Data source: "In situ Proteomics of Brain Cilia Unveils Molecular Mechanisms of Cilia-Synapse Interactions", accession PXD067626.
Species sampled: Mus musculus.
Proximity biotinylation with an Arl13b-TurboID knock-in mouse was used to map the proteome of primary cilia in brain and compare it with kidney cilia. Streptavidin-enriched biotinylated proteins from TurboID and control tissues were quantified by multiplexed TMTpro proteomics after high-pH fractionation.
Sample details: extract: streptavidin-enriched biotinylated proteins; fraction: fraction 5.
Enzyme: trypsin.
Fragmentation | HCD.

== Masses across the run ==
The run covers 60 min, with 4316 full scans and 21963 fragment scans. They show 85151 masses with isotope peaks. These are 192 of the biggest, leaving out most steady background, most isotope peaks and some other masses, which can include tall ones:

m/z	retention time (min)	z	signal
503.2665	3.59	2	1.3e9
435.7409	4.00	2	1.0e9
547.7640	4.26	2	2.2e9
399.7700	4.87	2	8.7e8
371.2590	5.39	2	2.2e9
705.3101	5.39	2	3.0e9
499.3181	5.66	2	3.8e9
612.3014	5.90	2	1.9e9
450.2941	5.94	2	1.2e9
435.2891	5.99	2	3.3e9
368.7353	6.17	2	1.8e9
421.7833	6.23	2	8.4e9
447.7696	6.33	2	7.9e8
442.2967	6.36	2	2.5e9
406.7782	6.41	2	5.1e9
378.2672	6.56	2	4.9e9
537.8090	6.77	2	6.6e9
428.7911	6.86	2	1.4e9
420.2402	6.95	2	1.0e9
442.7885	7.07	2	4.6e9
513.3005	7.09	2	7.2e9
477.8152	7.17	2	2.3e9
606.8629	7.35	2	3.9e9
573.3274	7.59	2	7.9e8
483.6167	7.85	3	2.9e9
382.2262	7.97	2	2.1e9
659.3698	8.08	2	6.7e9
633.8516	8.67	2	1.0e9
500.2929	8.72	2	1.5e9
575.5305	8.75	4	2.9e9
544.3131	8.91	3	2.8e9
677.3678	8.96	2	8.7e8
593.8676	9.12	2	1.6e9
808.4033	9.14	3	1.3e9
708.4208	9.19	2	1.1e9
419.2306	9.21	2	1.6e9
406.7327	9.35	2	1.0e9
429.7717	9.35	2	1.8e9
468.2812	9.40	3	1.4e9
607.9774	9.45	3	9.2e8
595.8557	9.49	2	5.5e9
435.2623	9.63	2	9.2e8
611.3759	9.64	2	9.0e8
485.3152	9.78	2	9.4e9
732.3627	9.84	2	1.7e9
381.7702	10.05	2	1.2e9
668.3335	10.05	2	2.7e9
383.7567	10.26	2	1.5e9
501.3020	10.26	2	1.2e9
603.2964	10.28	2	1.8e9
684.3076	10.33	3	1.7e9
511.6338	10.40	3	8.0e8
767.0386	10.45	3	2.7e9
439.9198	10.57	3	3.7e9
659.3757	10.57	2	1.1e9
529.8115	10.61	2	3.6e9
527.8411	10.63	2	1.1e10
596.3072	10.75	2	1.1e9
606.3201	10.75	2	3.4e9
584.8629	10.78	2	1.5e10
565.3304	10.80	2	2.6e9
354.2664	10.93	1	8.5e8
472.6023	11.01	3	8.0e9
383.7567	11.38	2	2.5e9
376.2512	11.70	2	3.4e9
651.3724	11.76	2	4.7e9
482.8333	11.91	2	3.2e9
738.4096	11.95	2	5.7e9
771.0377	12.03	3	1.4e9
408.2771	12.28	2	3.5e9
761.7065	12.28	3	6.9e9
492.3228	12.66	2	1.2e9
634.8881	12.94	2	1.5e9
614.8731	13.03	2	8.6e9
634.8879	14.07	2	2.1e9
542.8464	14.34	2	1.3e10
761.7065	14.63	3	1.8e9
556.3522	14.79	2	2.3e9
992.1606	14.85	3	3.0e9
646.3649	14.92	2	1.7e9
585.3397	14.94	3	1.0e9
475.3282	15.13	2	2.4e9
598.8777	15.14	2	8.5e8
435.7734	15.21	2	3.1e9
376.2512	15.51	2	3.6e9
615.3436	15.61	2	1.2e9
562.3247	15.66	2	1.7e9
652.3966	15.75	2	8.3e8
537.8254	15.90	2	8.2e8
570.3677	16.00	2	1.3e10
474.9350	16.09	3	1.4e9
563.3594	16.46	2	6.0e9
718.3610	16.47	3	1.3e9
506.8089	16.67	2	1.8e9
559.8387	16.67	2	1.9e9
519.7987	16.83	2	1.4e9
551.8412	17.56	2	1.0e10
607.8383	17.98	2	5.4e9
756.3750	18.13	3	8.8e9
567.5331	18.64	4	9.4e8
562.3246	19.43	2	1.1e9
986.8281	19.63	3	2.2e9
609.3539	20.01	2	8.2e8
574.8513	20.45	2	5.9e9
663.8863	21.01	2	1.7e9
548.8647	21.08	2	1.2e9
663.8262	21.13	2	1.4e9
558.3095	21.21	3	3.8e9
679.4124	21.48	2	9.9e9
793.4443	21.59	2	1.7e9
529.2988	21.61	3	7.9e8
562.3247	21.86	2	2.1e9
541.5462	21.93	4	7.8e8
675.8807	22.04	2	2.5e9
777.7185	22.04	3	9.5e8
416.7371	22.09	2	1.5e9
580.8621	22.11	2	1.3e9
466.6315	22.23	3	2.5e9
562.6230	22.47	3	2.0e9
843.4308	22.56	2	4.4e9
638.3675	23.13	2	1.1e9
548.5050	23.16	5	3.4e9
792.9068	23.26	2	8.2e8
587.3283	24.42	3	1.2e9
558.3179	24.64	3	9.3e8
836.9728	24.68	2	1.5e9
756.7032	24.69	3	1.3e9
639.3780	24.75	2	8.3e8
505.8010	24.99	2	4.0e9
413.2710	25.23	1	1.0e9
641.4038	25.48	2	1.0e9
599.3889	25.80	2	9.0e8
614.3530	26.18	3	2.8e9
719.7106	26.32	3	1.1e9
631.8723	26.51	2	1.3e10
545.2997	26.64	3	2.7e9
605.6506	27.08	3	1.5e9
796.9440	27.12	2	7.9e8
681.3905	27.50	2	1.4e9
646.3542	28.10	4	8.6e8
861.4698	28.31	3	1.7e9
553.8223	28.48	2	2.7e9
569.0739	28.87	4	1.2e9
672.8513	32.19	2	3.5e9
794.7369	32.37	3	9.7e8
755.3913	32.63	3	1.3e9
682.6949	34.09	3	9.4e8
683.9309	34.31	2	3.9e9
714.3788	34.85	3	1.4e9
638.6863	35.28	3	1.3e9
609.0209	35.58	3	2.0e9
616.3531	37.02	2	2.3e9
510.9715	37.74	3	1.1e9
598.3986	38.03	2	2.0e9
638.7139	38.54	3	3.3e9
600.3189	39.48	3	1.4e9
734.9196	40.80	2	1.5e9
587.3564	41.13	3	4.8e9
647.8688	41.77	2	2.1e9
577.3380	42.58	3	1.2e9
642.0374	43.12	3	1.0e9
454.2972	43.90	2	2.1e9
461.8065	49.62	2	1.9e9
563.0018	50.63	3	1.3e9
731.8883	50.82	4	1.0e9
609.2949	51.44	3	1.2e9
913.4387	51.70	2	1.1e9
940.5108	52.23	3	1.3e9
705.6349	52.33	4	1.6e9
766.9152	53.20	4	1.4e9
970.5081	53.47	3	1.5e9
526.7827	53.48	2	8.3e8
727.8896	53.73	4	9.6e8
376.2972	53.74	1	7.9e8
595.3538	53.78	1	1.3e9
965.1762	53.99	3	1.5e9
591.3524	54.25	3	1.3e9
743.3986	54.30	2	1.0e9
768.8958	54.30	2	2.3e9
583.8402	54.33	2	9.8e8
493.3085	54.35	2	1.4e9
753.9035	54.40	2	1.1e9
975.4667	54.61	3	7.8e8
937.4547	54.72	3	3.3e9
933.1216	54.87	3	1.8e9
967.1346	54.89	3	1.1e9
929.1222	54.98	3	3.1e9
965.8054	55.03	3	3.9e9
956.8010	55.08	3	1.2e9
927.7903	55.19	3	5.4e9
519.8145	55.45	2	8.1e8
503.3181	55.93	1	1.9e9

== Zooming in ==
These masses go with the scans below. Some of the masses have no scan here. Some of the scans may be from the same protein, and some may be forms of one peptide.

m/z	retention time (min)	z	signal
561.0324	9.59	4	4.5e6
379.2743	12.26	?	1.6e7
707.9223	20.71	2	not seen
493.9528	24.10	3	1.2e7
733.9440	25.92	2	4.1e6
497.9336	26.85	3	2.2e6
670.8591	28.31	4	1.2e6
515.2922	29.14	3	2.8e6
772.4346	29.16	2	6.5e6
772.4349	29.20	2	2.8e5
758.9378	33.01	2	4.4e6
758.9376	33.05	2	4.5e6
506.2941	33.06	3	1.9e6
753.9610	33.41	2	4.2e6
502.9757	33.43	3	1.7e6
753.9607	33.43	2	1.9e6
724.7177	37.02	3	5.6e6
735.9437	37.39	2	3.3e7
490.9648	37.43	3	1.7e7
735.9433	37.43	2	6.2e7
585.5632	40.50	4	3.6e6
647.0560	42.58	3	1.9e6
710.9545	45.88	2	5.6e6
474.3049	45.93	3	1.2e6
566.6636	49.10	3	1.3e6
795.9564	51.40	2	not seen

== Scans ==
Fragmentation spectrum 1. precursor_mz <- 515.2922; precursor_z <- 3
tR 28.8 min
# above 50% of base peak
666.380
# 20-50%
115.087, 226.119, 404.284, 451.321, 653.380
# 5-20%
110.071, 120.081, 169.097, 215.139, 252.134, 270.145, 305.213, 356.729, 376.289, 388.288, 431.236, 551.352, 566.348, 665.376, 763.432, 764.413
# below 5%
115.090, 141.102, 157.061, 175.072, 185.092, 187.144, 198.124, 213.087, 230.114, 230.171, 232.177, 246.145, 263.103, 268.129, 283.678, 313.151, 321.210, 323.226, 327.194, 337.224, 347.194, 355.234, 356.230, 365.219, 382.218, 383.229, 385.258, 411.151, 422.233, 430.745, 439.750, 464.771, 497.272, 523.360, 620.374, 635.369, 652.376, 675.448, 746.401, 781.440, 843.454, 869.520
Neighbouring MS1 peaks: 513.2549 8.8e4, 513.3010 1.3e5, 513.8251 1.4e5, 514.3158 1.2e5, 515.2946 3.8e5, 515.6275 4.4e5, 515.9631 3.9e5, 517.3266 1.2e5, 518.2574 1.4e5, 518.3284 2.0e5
What each peak is: y1+ = 451.321 | y2+ = 566.348 | y2++ = 283.678 | y3+ = 653.380 | y3++ = 327.194 | y4+ = 781.440 | y5++ = 439.750 | b1+ = 404.284 | b2+ = 551.352 | b3+ = 666.380 | b4+ = 763.432 | y3-H2O+ = 635.369 | y4-NH3+ = 764.413 | y4-H2O++ = 382.218 | y5-H2O++ = 430.745 | y5-NH3++ = 431.236 | a1+ = 376.289 | a2+ = 523.360 | internal-DP-CO = 185.092 | internal-PQ-CO = 198.124 | internal-DP = 213.087 | internal-PQ = 226.119 | internal-FD = 263.103 | internal-PQS = 313.151 | imm. F = 120.081 | whole tag = 305.213
Possible peptides: {"(tmtpro)-VFDPQSDK(tmtpro)": "firm"}

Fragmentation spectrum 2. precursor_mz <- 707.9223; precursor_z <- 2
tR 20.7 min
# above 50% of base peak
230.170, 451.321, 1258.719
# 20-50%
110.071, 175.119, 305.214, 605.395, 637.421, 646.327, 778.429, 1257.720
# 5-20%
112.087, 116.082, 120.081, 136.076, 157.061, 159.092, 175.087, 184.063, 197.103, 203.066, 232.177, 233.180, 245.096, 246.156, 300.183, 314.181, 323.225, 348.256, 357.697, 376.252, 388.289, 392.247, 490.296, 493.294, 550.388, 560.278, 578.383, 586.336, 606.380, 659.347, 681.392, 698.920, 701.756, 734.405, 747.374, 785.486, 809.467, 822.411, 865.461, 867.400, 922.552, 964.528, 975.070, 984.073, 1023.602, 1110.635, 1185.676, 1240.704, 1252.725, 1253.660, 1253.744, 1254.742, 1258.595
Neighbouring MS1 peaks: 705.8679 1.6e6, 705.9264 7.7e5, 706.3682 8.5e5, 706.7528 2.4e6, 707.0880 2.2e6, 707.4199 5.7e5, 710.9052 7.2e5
What each peak is: y1+ = 451.321 | y2+ = 550.388 | y3+ = 637.421 | y5+ = 809.467 | y6+ = 922.552 | y7+ = 1023.602 | b1+ = 392.247 | b2+ = 493.294 | b3+ = 606.380 | b5+ = 778.429 | b6+ = 865.461 | b7+ = 964.528 | a3+ = 578.383 | precursor-H2O++ = 698.920 | whole tag = 305.214
Possible peptides: {"(tmtpro)-STLGDSVK(tmtpro)": "firm"}

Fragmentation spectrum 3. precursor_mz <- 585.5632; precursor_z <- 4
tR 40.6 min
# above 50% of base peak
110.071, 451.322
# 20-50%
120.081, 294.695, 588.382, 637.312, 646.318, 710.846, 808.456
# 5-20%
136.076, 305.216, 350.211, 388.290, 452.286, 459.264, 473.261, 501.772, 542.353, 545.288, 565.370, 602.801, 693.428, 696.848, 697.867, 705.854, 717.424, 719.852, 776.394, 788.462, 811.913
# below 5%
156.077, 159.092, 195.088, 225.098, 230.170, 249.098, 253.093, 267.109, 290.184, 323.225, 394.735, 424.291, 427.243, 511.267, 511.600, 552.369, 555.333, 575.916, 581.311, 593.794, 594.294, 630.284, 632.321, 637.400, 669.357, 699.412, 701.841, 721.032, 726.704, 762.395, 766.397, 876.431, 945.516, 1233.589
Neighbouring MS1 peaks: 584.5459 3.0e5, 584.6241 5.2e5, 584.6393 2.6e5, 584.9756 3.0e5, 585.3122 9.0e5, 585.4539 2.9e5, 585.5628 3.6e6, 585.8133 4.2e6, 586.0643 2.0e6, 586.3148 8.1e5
What each peak is: y1+ = 451.322 | y2+ = 588.382 | y2++ = 294.695 | y3+ = 717.424 | y4+ = 788.462 | y4++ = 394.735 | y6+++ = 350.211 | y9++ = 669.357 | y10++ = 697.867 | y11++ = 766.397 | y11+++ = 511.267 | b1+ = 452.286 | b2+ = 565.370 | b3+ = 693.428 | b4+ = 808.456 | b5+ = 945.516 | b5++ = 473.261 | b6++ = 501.772 | b7++ = 545.288 | b8++ = 602.801 | b9++ = 646.318 | b10++ = 719.852 | b11++ = 776.394 | b12++ = 811.913 | b13++ = 876.431 | y3-H2O+ = 699.412 | b8-H2O++ = 593.794 | b8-NH3++ = 594.294 | b9-H2O++ = 637.312 | b10-H2O++ = 710.846 | a1+ = 424.291 | precursor-NH3++++ = 581.311 | internal-HG = 195.088 | internal-DH-CO = 225.098 | internal-EH-H2O = 249.098 | internal-DH = 253.093 | internal-EH = 267.109 | imm. H = 110.071 | imm. F = 120.081 | whole tag = 305.216 | y11+++ isotope = 511.600
Possible peptides: {"(tmtpro)-FLQDHGSDSFLAEHK(tmtpro)": "firm"}

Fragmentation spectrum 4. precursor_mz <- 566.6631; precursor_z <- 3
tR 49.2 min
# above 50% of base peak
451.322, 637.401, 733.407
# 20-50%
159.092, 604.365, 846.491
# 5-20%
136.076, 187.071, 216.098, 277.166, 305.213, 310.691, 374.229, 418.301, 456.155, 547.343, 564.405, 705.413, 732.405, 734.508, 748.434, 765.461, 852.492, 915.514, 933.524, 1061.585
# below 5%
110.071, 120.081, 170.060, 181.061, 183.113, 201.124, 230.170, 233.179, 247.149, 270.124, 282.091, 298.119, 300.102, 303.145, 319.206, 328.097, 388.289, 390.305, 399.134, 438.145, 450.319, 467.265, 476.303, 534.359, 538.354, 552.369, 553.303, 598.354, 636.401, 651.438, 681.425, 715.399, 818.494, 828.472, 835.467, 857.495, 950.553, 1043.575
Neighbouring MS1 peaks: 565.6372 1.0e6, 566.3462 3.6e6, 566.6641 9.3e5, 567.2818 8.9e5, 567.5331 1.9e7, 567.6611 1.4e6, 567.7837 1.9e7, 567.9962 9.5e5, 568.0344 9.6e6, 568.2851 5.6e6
What each peak is: y1+ = 451.322 | y2+ = 637.401 | y2++ = 319.206 | y3+ = 765.461 | y4+ = 852.492 | b1+ = 418.301 | b2+ = 547.343 | b3+ = 604.365 | b4+ = 733.407 | b5+ = 846.491 | b6+ = 933.524 | b7+ = 1061.585 | y2-NH3++ = 310.691 | y3-NH3+ = 748.434 | y4-NH3+ = 835.467 | b4-H2O+ = 715.399 | b6-H2O+ = 915.514 | b7-H2O+ = 1043.575 | a1+ = 390.305 | a4+ = 705.413 | a5+ = 818.494 | internal-LS-H2O = 183.113 | internal-EG = 187.071 | internal-LS = 201.124 | internal-SQ = 216.098 | imm. W = 159.092 | whole tag = 305.213
Possible peptides: {"(tmtpro)-LEGELSQWK(tmtpro)": "firm"}

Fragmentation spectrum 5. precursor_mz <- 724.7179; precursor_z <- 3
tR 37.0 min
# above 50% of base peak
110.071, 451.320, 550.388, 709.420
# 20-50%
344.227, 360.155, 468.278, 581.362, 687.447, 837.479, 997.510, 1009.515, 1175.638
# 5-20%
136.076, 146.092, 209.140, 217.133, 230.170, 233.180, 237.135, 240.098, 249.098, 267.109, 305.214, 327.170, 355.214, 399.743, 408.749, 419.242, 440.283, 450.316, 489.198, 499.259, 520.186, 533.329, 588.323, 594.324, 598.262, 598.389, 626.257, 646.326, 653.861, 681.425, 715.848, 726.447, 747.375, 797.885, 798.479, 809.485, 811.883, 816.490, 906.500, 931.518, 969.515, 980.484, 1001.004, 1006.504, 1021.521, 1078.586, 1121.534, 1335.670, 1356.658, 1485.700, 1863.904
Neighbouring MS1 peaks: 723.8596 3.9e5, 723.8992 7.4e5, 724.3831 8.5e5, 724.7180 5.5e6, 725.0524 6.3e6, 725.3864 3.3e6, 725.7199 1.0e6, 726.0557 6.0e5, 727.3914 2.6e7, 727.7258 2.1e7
What each peak is: y1+ = 451.320 | y2+ = 550.388 | y3+ = 687.447 | y3++ = 344.227 | y4+ = 816.490 | y4++ = 408.749 | y5+ = 931.518 | y6+ = 1078.586 | y7+ = 1175.638 | y7++ = 588.323 | y8+ = 1335.670 | b1+ = 468.278 | b2+ = 581.362 | b3+ = 709.420 | b4+ = 837.479 | b5+ = 997.510 | b8+ = 1356.658 | b9+ = 1485.700 | b10++ = 811.883 | y4-H2O+ = 798.479 | y4-H2O++ = 399.743 | b5-NH3+ = 980.484 | a1+ = 440.283 | a3+ = 681.425 | a4+ = 809.485 | a5+ = 969.515 | internal-HV-CO = 209.140 | internal-HV = 237.135 | internal-EH-H2O = 249.098 | internal-EH = 267.109 | internal-PFD = 360.155 | internal-PFDE = 489.198 | internal-C(cam)PFD = 520.186 | internal-PFDEH = 626.257 | imm. H = 110.071 | imm. Y = 136.076 | whole tag = 305.214
Possible peptides: {"(tmtpro)-YLQQC(cam)PFDEHVK(tmtpro)": "firm"}

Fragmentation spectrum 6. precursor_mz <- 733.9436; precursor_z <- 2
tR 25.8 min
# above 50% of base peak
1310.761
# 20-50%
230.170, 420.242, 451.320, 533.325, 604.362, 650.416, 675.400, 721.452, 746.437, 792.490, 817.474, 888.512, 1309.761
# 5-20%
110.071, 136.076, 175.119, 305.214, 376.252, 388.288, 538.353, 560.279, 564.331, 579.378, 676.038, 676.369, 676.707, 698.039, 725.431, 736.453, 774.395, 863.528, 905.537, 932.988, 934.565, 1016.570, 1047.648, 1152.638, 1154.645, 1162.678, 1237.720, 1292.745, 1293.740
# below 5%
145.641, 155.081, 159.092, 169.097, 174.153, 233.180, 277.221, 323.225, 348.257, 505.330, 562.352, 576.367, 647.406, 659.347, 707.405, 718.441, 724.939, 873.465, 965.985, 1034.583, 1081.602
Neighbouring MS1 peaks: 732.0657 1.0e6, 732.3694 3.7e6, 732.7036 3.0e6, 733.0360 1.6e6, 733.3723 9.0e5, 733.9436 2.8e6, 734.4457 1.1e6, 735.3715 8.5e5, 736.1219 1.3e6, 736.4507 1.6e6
What each peak is: y1+ = 451.320 | y2+ = 579.378 | y3+ = 650.416 | y4+ = 721.452 | y5+ = 792.490 | y6+ = 863.528 | y7+ = 934.565 | y8+ = 1047.648 | b1+ = 420.242 | b2+ = 533.325 | b3+ = 604.362 | b4+ = 675.400 | b5+ = 746.437 | b6+ = 817.474 | b7+ = 888.512 | b8+ = 1016.570 | y2-NH3+ = 562.352 | a2+ = 505.330 | a3+ = 576.367 | a4+ = 647.406 | a5+ = 718.441 | precursor-H2O++ = 724.939 | precursor-NH3++ = 725.431 | whole tag = 305.214
Possible peptides: {"(tmtpro)-DLAAAAAQK(tmtpro)": "firm"}

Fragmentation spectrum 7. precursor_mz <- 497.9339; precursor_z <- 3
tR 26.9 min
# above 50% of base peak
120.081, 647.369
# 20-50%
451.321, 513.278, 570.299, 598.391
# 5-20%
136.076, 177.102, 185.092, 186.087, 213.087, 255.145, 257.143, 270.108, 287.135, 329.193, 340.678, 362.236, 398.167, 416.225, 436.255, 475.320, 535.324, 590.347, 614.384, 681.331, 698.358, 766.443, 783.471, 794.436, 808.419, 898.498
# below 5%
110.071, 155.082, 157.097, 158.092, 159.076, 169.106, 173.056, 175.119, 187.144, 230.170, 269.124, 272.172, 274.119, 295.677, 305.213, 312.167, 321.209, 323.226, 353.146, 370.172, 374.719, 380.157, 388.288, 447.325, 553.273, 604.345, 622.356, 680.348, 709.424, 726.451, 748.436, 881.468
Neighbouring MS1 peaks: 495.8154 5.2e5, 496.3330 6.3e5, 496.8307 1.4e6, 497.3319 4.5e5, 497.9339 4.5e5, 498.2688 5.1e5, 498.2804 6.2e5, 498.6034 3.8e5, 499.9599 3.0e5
What each peak is: y1+ = 175.119 | y2+ = 272.172 | y3+ = 329.193 | y4+ = 416.225 | y5+ = 513.278 | y5++ = 257.143 | y6+ = 570.299 | y7+ = 698.358 | b1+ = 362.236 | b2+ = 475.320 | b3+ = 590.347 | b4+ = 647.369 | b5+ = 794.436 | y1-NH3+ = 158.092 | y2-NH3+ = 255.145 | y3-NH3+ = 312.167 | y6-NH3+ = 553.273 | y7-H2O+ = 680.348 | y7-NH3+ = 681.331 | y7-H2O++ = 340.678 | a2+ = 447.325 | a5+ = 766.443 | internal-GP = 155.082 | internal-PS-CO = 157.097 | internal-DG = 173.056 | internal-PS = 185.092 | internal-QG = 186.087 | internal-QGPS = 370.172 | imm. F = 120.081 | whole tag = 305.213
Possible peptides: {"(tmtpro)-GLDGFQGPSGPR": "firm"}

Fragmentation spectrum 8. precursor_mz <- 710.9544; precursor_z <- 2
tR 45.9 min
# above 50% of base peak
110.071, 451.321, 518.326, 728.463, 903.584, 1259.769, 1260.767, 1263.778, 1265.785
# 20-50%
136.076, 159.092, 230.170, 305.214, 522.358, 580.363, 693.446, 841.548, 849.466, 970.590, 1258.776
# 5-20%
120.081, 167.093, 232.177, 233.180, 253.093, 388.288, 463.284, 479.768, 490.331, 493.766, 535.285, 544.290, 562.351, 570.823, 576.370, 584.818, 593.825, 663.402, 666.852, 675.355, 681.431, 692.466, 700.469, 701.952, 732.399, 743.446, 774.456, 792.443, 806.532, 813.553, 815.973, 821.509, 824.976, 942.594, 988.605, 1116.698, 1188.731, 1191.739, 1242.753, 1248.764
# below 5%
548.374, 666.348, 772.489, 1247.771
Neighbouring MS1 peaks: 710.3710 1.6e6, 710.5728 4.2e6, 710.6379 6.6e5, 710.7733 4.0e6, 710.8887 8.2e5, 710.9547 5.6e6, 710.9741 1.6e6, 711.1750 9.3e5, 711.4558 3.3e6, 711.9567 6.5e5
What each peak is: y1+ = 451.321 | y2+ = 580.363 | y3+ = 693.446 | y4+ = 806.532 | y5+ = 903.584 | b2+ = 518.326 | b4+ = 728.463 | b5+ = 841.548 | b6+ = 970.590 | y2-H2O+ = 562.351 | a2+ = 490.331 | a4+ = 700.469 | a5+ = 813.553 | a6+ = 942.594 | precursor-H2O++ = 701.952 | whole tag = 305.214
Possible peptides: {"(tmtpro)-NVPLLEK(tmtpro)": "good"}

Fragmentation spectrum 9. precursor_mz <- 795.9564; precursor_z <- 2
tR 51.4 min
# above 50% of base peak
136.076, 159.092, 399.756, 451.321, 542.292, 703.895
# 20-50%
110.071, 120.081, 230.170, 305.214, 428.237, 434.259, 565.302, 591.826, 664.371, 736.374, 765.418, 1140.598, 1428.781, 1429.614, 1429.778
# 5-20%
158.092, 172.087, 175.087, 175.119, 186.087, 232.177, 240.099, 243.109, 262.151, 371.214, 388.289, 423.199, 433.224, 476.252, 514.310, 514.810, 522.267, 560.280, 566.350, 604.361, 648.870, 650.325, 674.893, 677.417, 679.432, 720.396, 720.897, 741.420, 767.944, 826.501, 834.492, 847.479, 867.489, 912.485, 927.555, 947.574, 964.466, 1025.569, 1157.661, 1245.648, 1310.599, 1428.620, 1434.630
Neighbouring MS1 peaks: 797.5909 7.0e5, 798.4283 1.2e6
What each peak is: y1+ = 451.321 | y2+ = 566.350 | y3+ = 679.432 | y4+ = 826.501 | y5+ = 927.555 | y7+ = 1157.661 | b1+ = 434.259 | b2+ = 565.302 | b3+ = 664.371 | b4+ = 765.418 | b5+ = 912.485 | b6+ = 1025.569 | b7+ = 1140.598 | imm. F = 120.081 | whole tag = 305.214
Possible peptides: {"(tmtpro)-EMVTFLDK(tmtpro)": "firm"}

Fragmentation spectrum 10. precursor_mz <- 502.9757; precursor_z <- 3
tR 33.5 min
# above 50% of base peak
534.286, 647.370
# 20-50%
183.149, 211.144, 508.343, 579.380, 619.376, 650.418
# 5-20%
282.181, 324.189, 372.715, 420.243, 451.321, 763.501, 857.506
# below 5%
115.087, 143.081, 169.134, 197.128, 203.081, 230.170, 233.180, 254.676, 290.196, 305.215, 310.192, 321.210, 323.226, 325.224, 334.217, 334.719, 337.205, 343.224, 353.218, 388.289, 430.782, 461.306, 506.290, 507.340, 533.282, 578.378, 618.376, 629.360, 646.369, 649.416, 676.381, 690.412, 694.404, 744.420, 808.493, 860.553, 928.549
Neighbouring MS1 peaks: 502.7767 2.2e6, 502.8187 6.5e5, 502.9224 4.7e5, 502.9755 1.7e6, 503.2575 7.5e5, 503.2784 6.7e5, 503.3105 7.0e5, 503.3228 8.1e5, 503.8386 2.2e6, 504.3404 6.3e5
What each peak is: y1+ = 451.321 | y2+ = 508.343 | y2++ = 254.676 | y3+ = 579.380 | y3++ = 290.196 | y4+ = 650.418 | y5+ = 763.501 | y6+ = 860.553 | y6++ = 430.782 | b1+ = 420.243 | b2+ = 534.286 | b3+ = 647.370 | b4+ = 744.420 | b5+ = 857.506 | b6+ = 928.549 | b3-H2O+ = 629.360 | a2+ = 506.290 | a3+ = 619.376 | internal-AA-CO = 115.087 | internal-AA = 143.081 | internal-IP-CO = 183.149 | internal-IP = 211.144 | internal-PLA = 282.181 | internal-PLAA = 353.218 | whole tag = 305.215
Possible peptides: {"(tmtpro)-DNIPLAAGK(tmtpro)": "firm"}

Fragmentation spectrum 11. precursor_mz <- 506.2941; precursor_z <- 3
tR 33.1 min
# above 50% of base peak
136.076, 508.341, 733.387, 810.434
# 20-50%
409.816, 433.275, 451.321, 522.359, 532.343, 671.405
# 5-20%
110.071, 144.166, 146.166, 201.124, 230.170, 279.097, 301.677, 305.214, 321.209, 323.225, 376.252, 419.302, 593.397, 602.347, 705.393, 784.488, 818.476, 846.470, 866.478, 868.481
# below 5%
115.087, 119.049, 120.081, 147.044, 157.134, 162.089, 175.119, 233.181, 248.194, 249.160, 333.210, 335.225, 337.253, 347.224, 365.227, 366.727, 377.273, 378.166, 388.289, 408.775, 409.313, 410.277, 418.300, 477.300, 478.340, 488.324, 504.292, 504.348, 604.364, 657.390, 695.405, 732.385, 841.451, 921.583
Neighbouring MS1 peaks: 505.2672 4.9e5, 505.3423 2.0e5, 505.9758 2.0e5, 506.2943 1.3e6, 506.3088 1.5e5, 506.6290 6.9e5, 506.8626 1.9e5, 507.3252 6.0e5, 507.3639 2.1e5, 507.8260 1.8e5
What each peak is: y1+ = 451.321 | y2+ = 508.341 | y3+ = 671.405 | y4+ = 784.488 | b1+ = 376.252 | b3+ = 602.347 | b4+ = 733.387 | b5+ = 846.470 | a2+ = 477.300 | a4+ = 705.393 | a5+ = 818.476 | imm. Y = 136.076 | whole tag = 305.214
Possible peptides: {"(tmtpro)-AEPMIYGK(tmtpro)": "firm"}

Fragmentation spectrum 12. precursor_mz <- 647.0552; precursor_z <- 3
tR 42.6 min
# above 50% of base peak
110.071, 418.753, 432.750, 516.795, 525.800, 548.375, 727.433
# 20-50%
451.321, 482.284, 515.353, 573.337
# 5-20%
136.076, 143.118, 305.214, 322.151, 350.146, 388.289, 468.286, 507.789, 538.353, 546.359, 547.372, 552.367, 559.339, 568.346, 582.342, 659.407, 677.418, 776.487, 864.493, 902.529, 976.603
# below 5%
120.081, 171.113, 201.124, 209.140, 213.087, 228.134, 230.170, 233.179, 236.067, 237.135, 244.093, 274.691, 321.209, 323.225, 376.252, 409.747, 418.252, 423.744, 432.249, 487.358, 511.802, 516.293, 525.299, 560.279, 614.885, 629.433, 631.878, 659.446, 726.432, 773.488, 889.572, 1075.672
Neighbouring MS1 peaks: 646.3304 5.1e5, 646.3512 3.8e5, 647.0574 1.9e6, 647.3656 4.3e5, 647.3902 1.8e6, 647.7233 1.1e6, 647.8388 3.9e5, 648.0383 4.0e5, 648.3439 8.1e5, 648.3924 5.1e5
What each peak is: y1+ = 451.321 | y2+ = 548.375 | y2++ = 274.691 | y3+ = 677.418 | y4+ = 776.487 | y5+ = 889.572 | y6+ = 976.603 | y7+ = 1075.672 | b2+ = 515.353 | b4+ = 727.433 | b5+ = 864.493 | b5++ = 432.750 | b6++ = 482.284 | b7++ = 525.800 | b8++ = 582.342 | b9++ = 631.878 | y3-H2O+ = 659.407 | b5-H2O++ = 423.744 | b7-H2O++ = 516.795 | b8-H2O++ = 573.337 | a2+ = 487.358 | internal-SI = 201.124 | internal-HV-CO = 209.140 | internal-PD = 213.087 | internal-HV = 237.135 | internal-PDH = 350.146 | imm. H = 110.071 | whole tag = 305.214
Possible peptides: {"(tmtpro)-PLPDHVSIVEPK(tmtpro)": "firm"}

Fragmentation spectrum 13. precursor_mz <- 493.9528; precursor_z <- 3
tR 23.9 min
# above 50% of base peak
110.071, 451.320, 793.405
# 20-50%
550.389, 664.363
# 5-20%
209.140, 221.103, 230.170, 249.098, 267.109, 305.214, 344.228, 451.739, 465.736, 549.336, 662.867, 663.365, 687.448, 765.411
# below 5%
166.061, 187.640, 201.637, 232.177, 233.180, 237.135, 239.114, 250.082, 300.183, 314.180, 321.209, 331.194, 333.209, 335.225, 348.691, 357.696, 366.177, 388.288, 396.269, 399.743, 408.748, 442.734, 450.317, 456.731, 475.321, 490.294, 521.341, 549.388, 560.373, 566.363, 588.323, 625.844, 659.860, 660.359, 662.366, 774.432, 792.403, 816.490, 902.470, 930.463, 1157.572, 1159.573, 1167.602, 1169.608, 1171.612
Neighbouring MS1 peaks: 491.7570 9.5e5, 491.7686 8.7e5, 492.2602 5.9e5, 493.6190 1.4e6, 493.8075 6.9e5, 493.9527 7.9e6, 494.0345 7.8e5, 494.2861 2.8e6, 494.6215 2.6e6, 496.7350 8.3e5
Against scan 5, this peptide measures about 692.30 Da lighter. Recurring here: scan 5's y1+, y2+, y3+, y3++, y4+ and y4++. Moved by the same mass, divided by the ion's charge: that scan's b8+ to 664.363 (b3+ here), b9+ to 793.405 (b4+ here), b10++ to 465.736 (b5++ here).
What each peak is: y1+ = 451.320 | y2+ = 550.389 | y3+ = 687.448 | y3++ = 344.228 | y4+ = 816.490 | y4++ = 408.748 | b2+ = 549.336 | b3+ = 664.363 | b4+ = 793.405 | b5+ = 930.463 | b5++ = 465.736 | y4-H2O++ = 399.743 | b5-H2O++ = 456.731 | a2+ = 521.341 | a4+ = 765.411 | a5+ = 902.470 | internal-HV-CO = 209.140 | internal-HV = 237.135 | internal-EH-CO = 239.114 | internal-EH-H2O = 249.098 | internal-EH = 267.109 | internal-EHV = 366.177 | imm. H = 110.071 | whole tag = 305.214
Possible peptides: {"(tmtpro)-PFDEHVK(tmtpro)": "good"}

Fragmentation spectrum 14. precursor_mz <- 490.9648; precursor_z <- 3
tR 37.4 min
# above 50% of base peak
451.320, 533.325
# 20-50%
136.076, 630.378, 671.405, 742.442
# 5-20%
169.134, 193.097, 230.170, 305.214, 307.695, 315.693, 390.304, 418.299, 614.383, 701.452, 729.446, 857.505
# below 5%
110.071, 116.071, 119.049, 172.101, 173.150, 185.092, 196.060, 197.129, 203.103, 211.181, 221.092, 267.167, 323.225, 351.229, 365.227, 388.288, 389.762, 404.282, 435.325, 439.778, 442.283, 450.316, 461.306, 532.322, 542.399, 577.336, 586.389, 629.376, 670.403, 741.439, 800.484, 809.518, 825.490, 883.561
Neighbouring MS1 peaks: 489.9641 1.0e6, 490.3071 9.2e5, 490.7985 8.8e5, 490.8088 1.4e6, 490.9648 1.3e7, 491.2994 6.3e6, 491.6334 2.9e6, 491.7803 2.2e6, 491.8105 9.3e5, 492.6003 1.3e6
What each peak is: y1+ = 451.320 | y2+ = 614.383 | y2++ = 307.695 | y3+ = 671.405 | y4+ = 742.442 | b1+ = 418.299 | b2+ = 533.325 | b3+ = 630.378 | b4+ = 729.446 | b5+ = 800.484 | b6+ = 857.505 | a1+ = 390.304 | a4+ = 701.452 | internal-PV-CO = 169.134 | internal-GY-CO = 193.097 | internal-PV = 197.129 | internal-GY = 221.092 | imm. Y = 136.076 | whole tag = 305.214
Possible peptides: {"(tmtpro)-LDPVAGYK(tmtpro)": "firm"}

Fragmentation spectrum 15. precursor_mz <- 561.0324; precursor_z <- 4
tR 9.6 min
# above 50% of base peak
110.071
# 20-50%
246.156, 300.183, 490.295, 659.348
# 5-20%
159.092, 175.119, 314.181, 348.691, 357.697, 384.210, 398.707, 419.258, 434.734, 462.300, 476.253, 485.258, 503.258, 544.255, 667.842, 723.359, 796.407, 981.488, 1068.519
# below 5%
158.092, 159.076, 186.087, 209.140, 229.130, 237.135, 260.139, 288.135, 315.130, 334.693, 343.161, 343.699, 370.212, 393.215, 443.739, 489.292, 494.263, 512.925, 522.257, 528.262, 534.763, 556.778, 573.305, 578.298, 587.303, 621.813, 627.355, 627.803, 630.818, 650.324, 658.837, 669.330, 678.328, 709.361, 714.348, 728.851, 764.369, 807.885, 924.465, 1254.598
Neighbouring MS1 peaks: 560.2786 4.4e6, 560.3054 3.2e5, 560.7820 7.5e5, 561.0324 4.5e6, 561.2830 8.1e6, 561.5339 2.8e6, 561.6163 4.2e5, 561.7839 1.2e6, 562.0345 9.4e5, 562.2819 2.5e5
What each peak is: y1+ = 175.119 | y2+ = 246.156 | y5+ = 503.258 | y7+ = 659.348 | y8+ = 796.407 | y8++ = 398.707 | y9+ = 924.465 | y10+ = 981.488 | y11+ = 1068.519 | y11++ = 534.763 | y12+ = 1254.598 | y12++ = 627.803 | y13++ = 678.328 | y14++ = 728.851 | y15++ = 764.369 | y16++ = 807.885 | b1+ = 419.258 | b2+ = 490.295 | b3+ = 627.355 | b3++ = 314.181 | b4++ = 357.697 | b5++ = 393.215 | b6++ = 443.739 | b7++ = 494.263 | b8++ = 587.303 | b9++ = 630.818 | b11++ = 723.359 | b12+++ = 528.262 | y1-NH3+ = 158.092 | y2-NH3+ = 229.130 | b4-H2O++ = 348.691 | b5-H2O++ = 384.210 | b6-H2O++ = 434.734 | b7-H2O++ = 485.258 | b8-H2O++ = 578.298 | b9-H2O++ = 621.813 | b10-H2O++ = 650.324 | b11-H2O++ = 714.348 | a2+ = 462.300 | precursor-NH3++++ = 556.778 | internal-SA = 159.076 | internal-GQ = 186.087 | internal-HV-CO = 209.140 | internal-HV = 237.135 | internal-TW-CO = 260.139 | internal-TW = 288.135 | internal-GGAE = 315.130 | imm. H = 110.071 | imm. W = 159.092
Possible peptides: {"(tmtpro)-NAHSATTWSGQHVGGAEAR": "fair"}

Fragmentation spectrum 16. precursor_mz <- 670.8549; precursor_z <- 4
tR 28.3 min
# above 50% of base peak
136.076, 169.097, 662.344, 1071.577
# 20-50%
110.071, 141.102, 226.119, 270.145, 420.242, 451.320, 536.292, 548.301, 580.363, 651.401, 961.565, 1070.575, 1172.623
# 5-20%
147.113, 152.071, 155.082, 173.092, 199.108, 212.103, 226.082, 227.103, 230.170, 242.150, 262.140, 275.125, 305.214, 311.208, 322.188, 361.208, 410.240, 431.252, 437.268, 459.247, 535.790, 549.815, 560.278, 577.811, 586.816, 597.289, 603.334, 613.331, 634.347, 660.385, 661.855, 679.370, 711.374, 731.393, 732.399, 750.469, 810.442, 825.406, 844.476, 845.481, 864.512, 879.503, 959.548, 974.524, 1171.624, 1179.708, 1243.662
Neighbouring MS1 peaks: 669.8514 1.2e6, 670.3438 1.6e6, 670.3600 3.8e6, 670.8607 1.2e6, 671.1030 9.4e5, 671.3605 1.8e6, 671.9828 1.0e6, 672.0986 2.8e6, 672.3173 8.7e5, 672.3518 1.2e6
What each peak is: -
Possible peptides: unidentified

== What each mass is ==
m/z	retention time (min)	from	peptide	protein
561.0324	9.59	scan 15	(tmtpro)-NAHSATTWSGQHVGGAEAR (uncertain)	-
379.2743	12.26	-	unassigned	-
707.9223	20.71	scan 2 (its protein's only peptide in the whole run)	(tmtpro)-STLGDSVK(tmtpro)	Btbd8 (rests on one peptide)
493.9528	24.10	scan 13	(tmtpro)-PFDEHVK(tmtpro)	ALB of Bos taurus, a contaminant
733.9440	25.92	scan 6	(tmtpro)-DLAAAAAQK(tmtpro)	Gprin1
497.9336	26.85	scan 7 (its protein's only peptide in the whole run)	(tmtpro)-GLDGFQGPSGPR	Col4a2 (rests on one peptide)
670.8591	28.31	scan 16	unassigned	-
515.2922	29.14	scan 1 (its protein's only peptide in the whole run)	(tmtpro)-VFDPQSDK(tmtpro)	Arpc3 (rests on one peptide)
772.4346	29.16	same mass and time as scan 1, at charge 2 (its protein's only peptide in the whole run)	(tmtpro)-VFDPQSDK(tmtpro)	Arpc3 (rests on one peptide)
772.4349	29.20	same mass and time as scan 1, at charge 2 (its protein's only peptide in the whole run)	(tmtpro)-VFDPQSDK(tmtpro)	Arpc3 (rests on one peptide)
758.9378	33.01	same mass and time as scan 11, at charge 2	(tmtpro)-AEPMIYGK(tmtpro)	Gprin1
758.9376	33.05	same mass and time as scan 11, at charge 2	(tmtpro)-AEPMIYGK(tmtpro)	Gprin1
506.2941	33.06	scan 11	(tmtpro)-AEPMIYGK(tmtpro)	Gprin1
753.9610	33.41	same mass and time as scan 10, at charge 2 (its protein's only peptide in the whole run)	(tmtpro)-DNIPLAAGK(tmtpro)	Inpp5e (rests on one peptide)
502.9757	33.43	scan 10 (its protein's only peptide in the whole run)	(tmtpro)-DNIPLAAGK(tmtpro)	Inpp5e (rests on one peptide)
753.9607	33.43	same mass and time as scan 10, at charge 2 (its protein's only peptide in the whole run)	(tmtpro)-DNIPLAAGK(tmtpro)	Inpp5e (rests on one peptide)
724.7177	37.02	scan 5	(tmtpro)-YLQQC(cam)PFDEHVK(tmtpro)	ALB of Bos taurus, a contaminant
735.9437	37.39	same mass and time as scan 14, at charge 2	(tmtpro)-LDPVAGYK(tmtpro)	AHSG of Bos taurus, a contaminant
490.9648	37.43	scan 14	(tmtpro)-LDPVAGYK(tmtpro)	AHSG of Bos taurus, a contaminant
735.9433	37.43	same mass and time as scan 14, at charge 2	(tmtpro)-LDPVAGYK(tmtpro)	AHSG of Bos taurus, a contaminant
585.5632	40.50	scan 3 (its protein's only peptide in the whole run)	(tmtpro)-FLQDHGSDSFLAEHK(tmtpro)	Fkbp3 (rests on one peptide)
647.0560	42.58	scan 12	(tmtpro)-PLPDHVSIVEPK(tmtpro)	Rps3
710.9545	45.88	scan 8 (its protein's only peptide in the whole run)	(tmtpro)-NVPLLEK(tmtpro)	Hykk (rests on one peptide)
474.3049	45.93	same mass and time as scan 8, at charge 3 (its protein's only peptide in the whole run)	(tmtpro)-NVPLLEK(tmtpro)	Hykk (rests on one peptide)
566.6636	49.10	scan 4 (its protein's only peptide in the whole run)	(tmtpro)-LEGELSQWK(tmtpro)	Ccdc102a (rests on one peptide)
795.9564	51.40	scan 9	(tmtpro)-EMVTFLDK(tmtpro)	Ephx2

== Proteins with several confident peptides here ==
- Scans 5 and 13: 2 peptides of Albumin (ALB, P02769, Bos taurus), a common contaminant. These scans cover residues 54-65 of its 607 residues.
- Scans 6 and 11: 2 peptides of G protein-regulated inducer of neurite outgrowth 1 (Gprin1, Q3UNH4). These scans cover residues 138-145 and 682-690 of its 932 residues.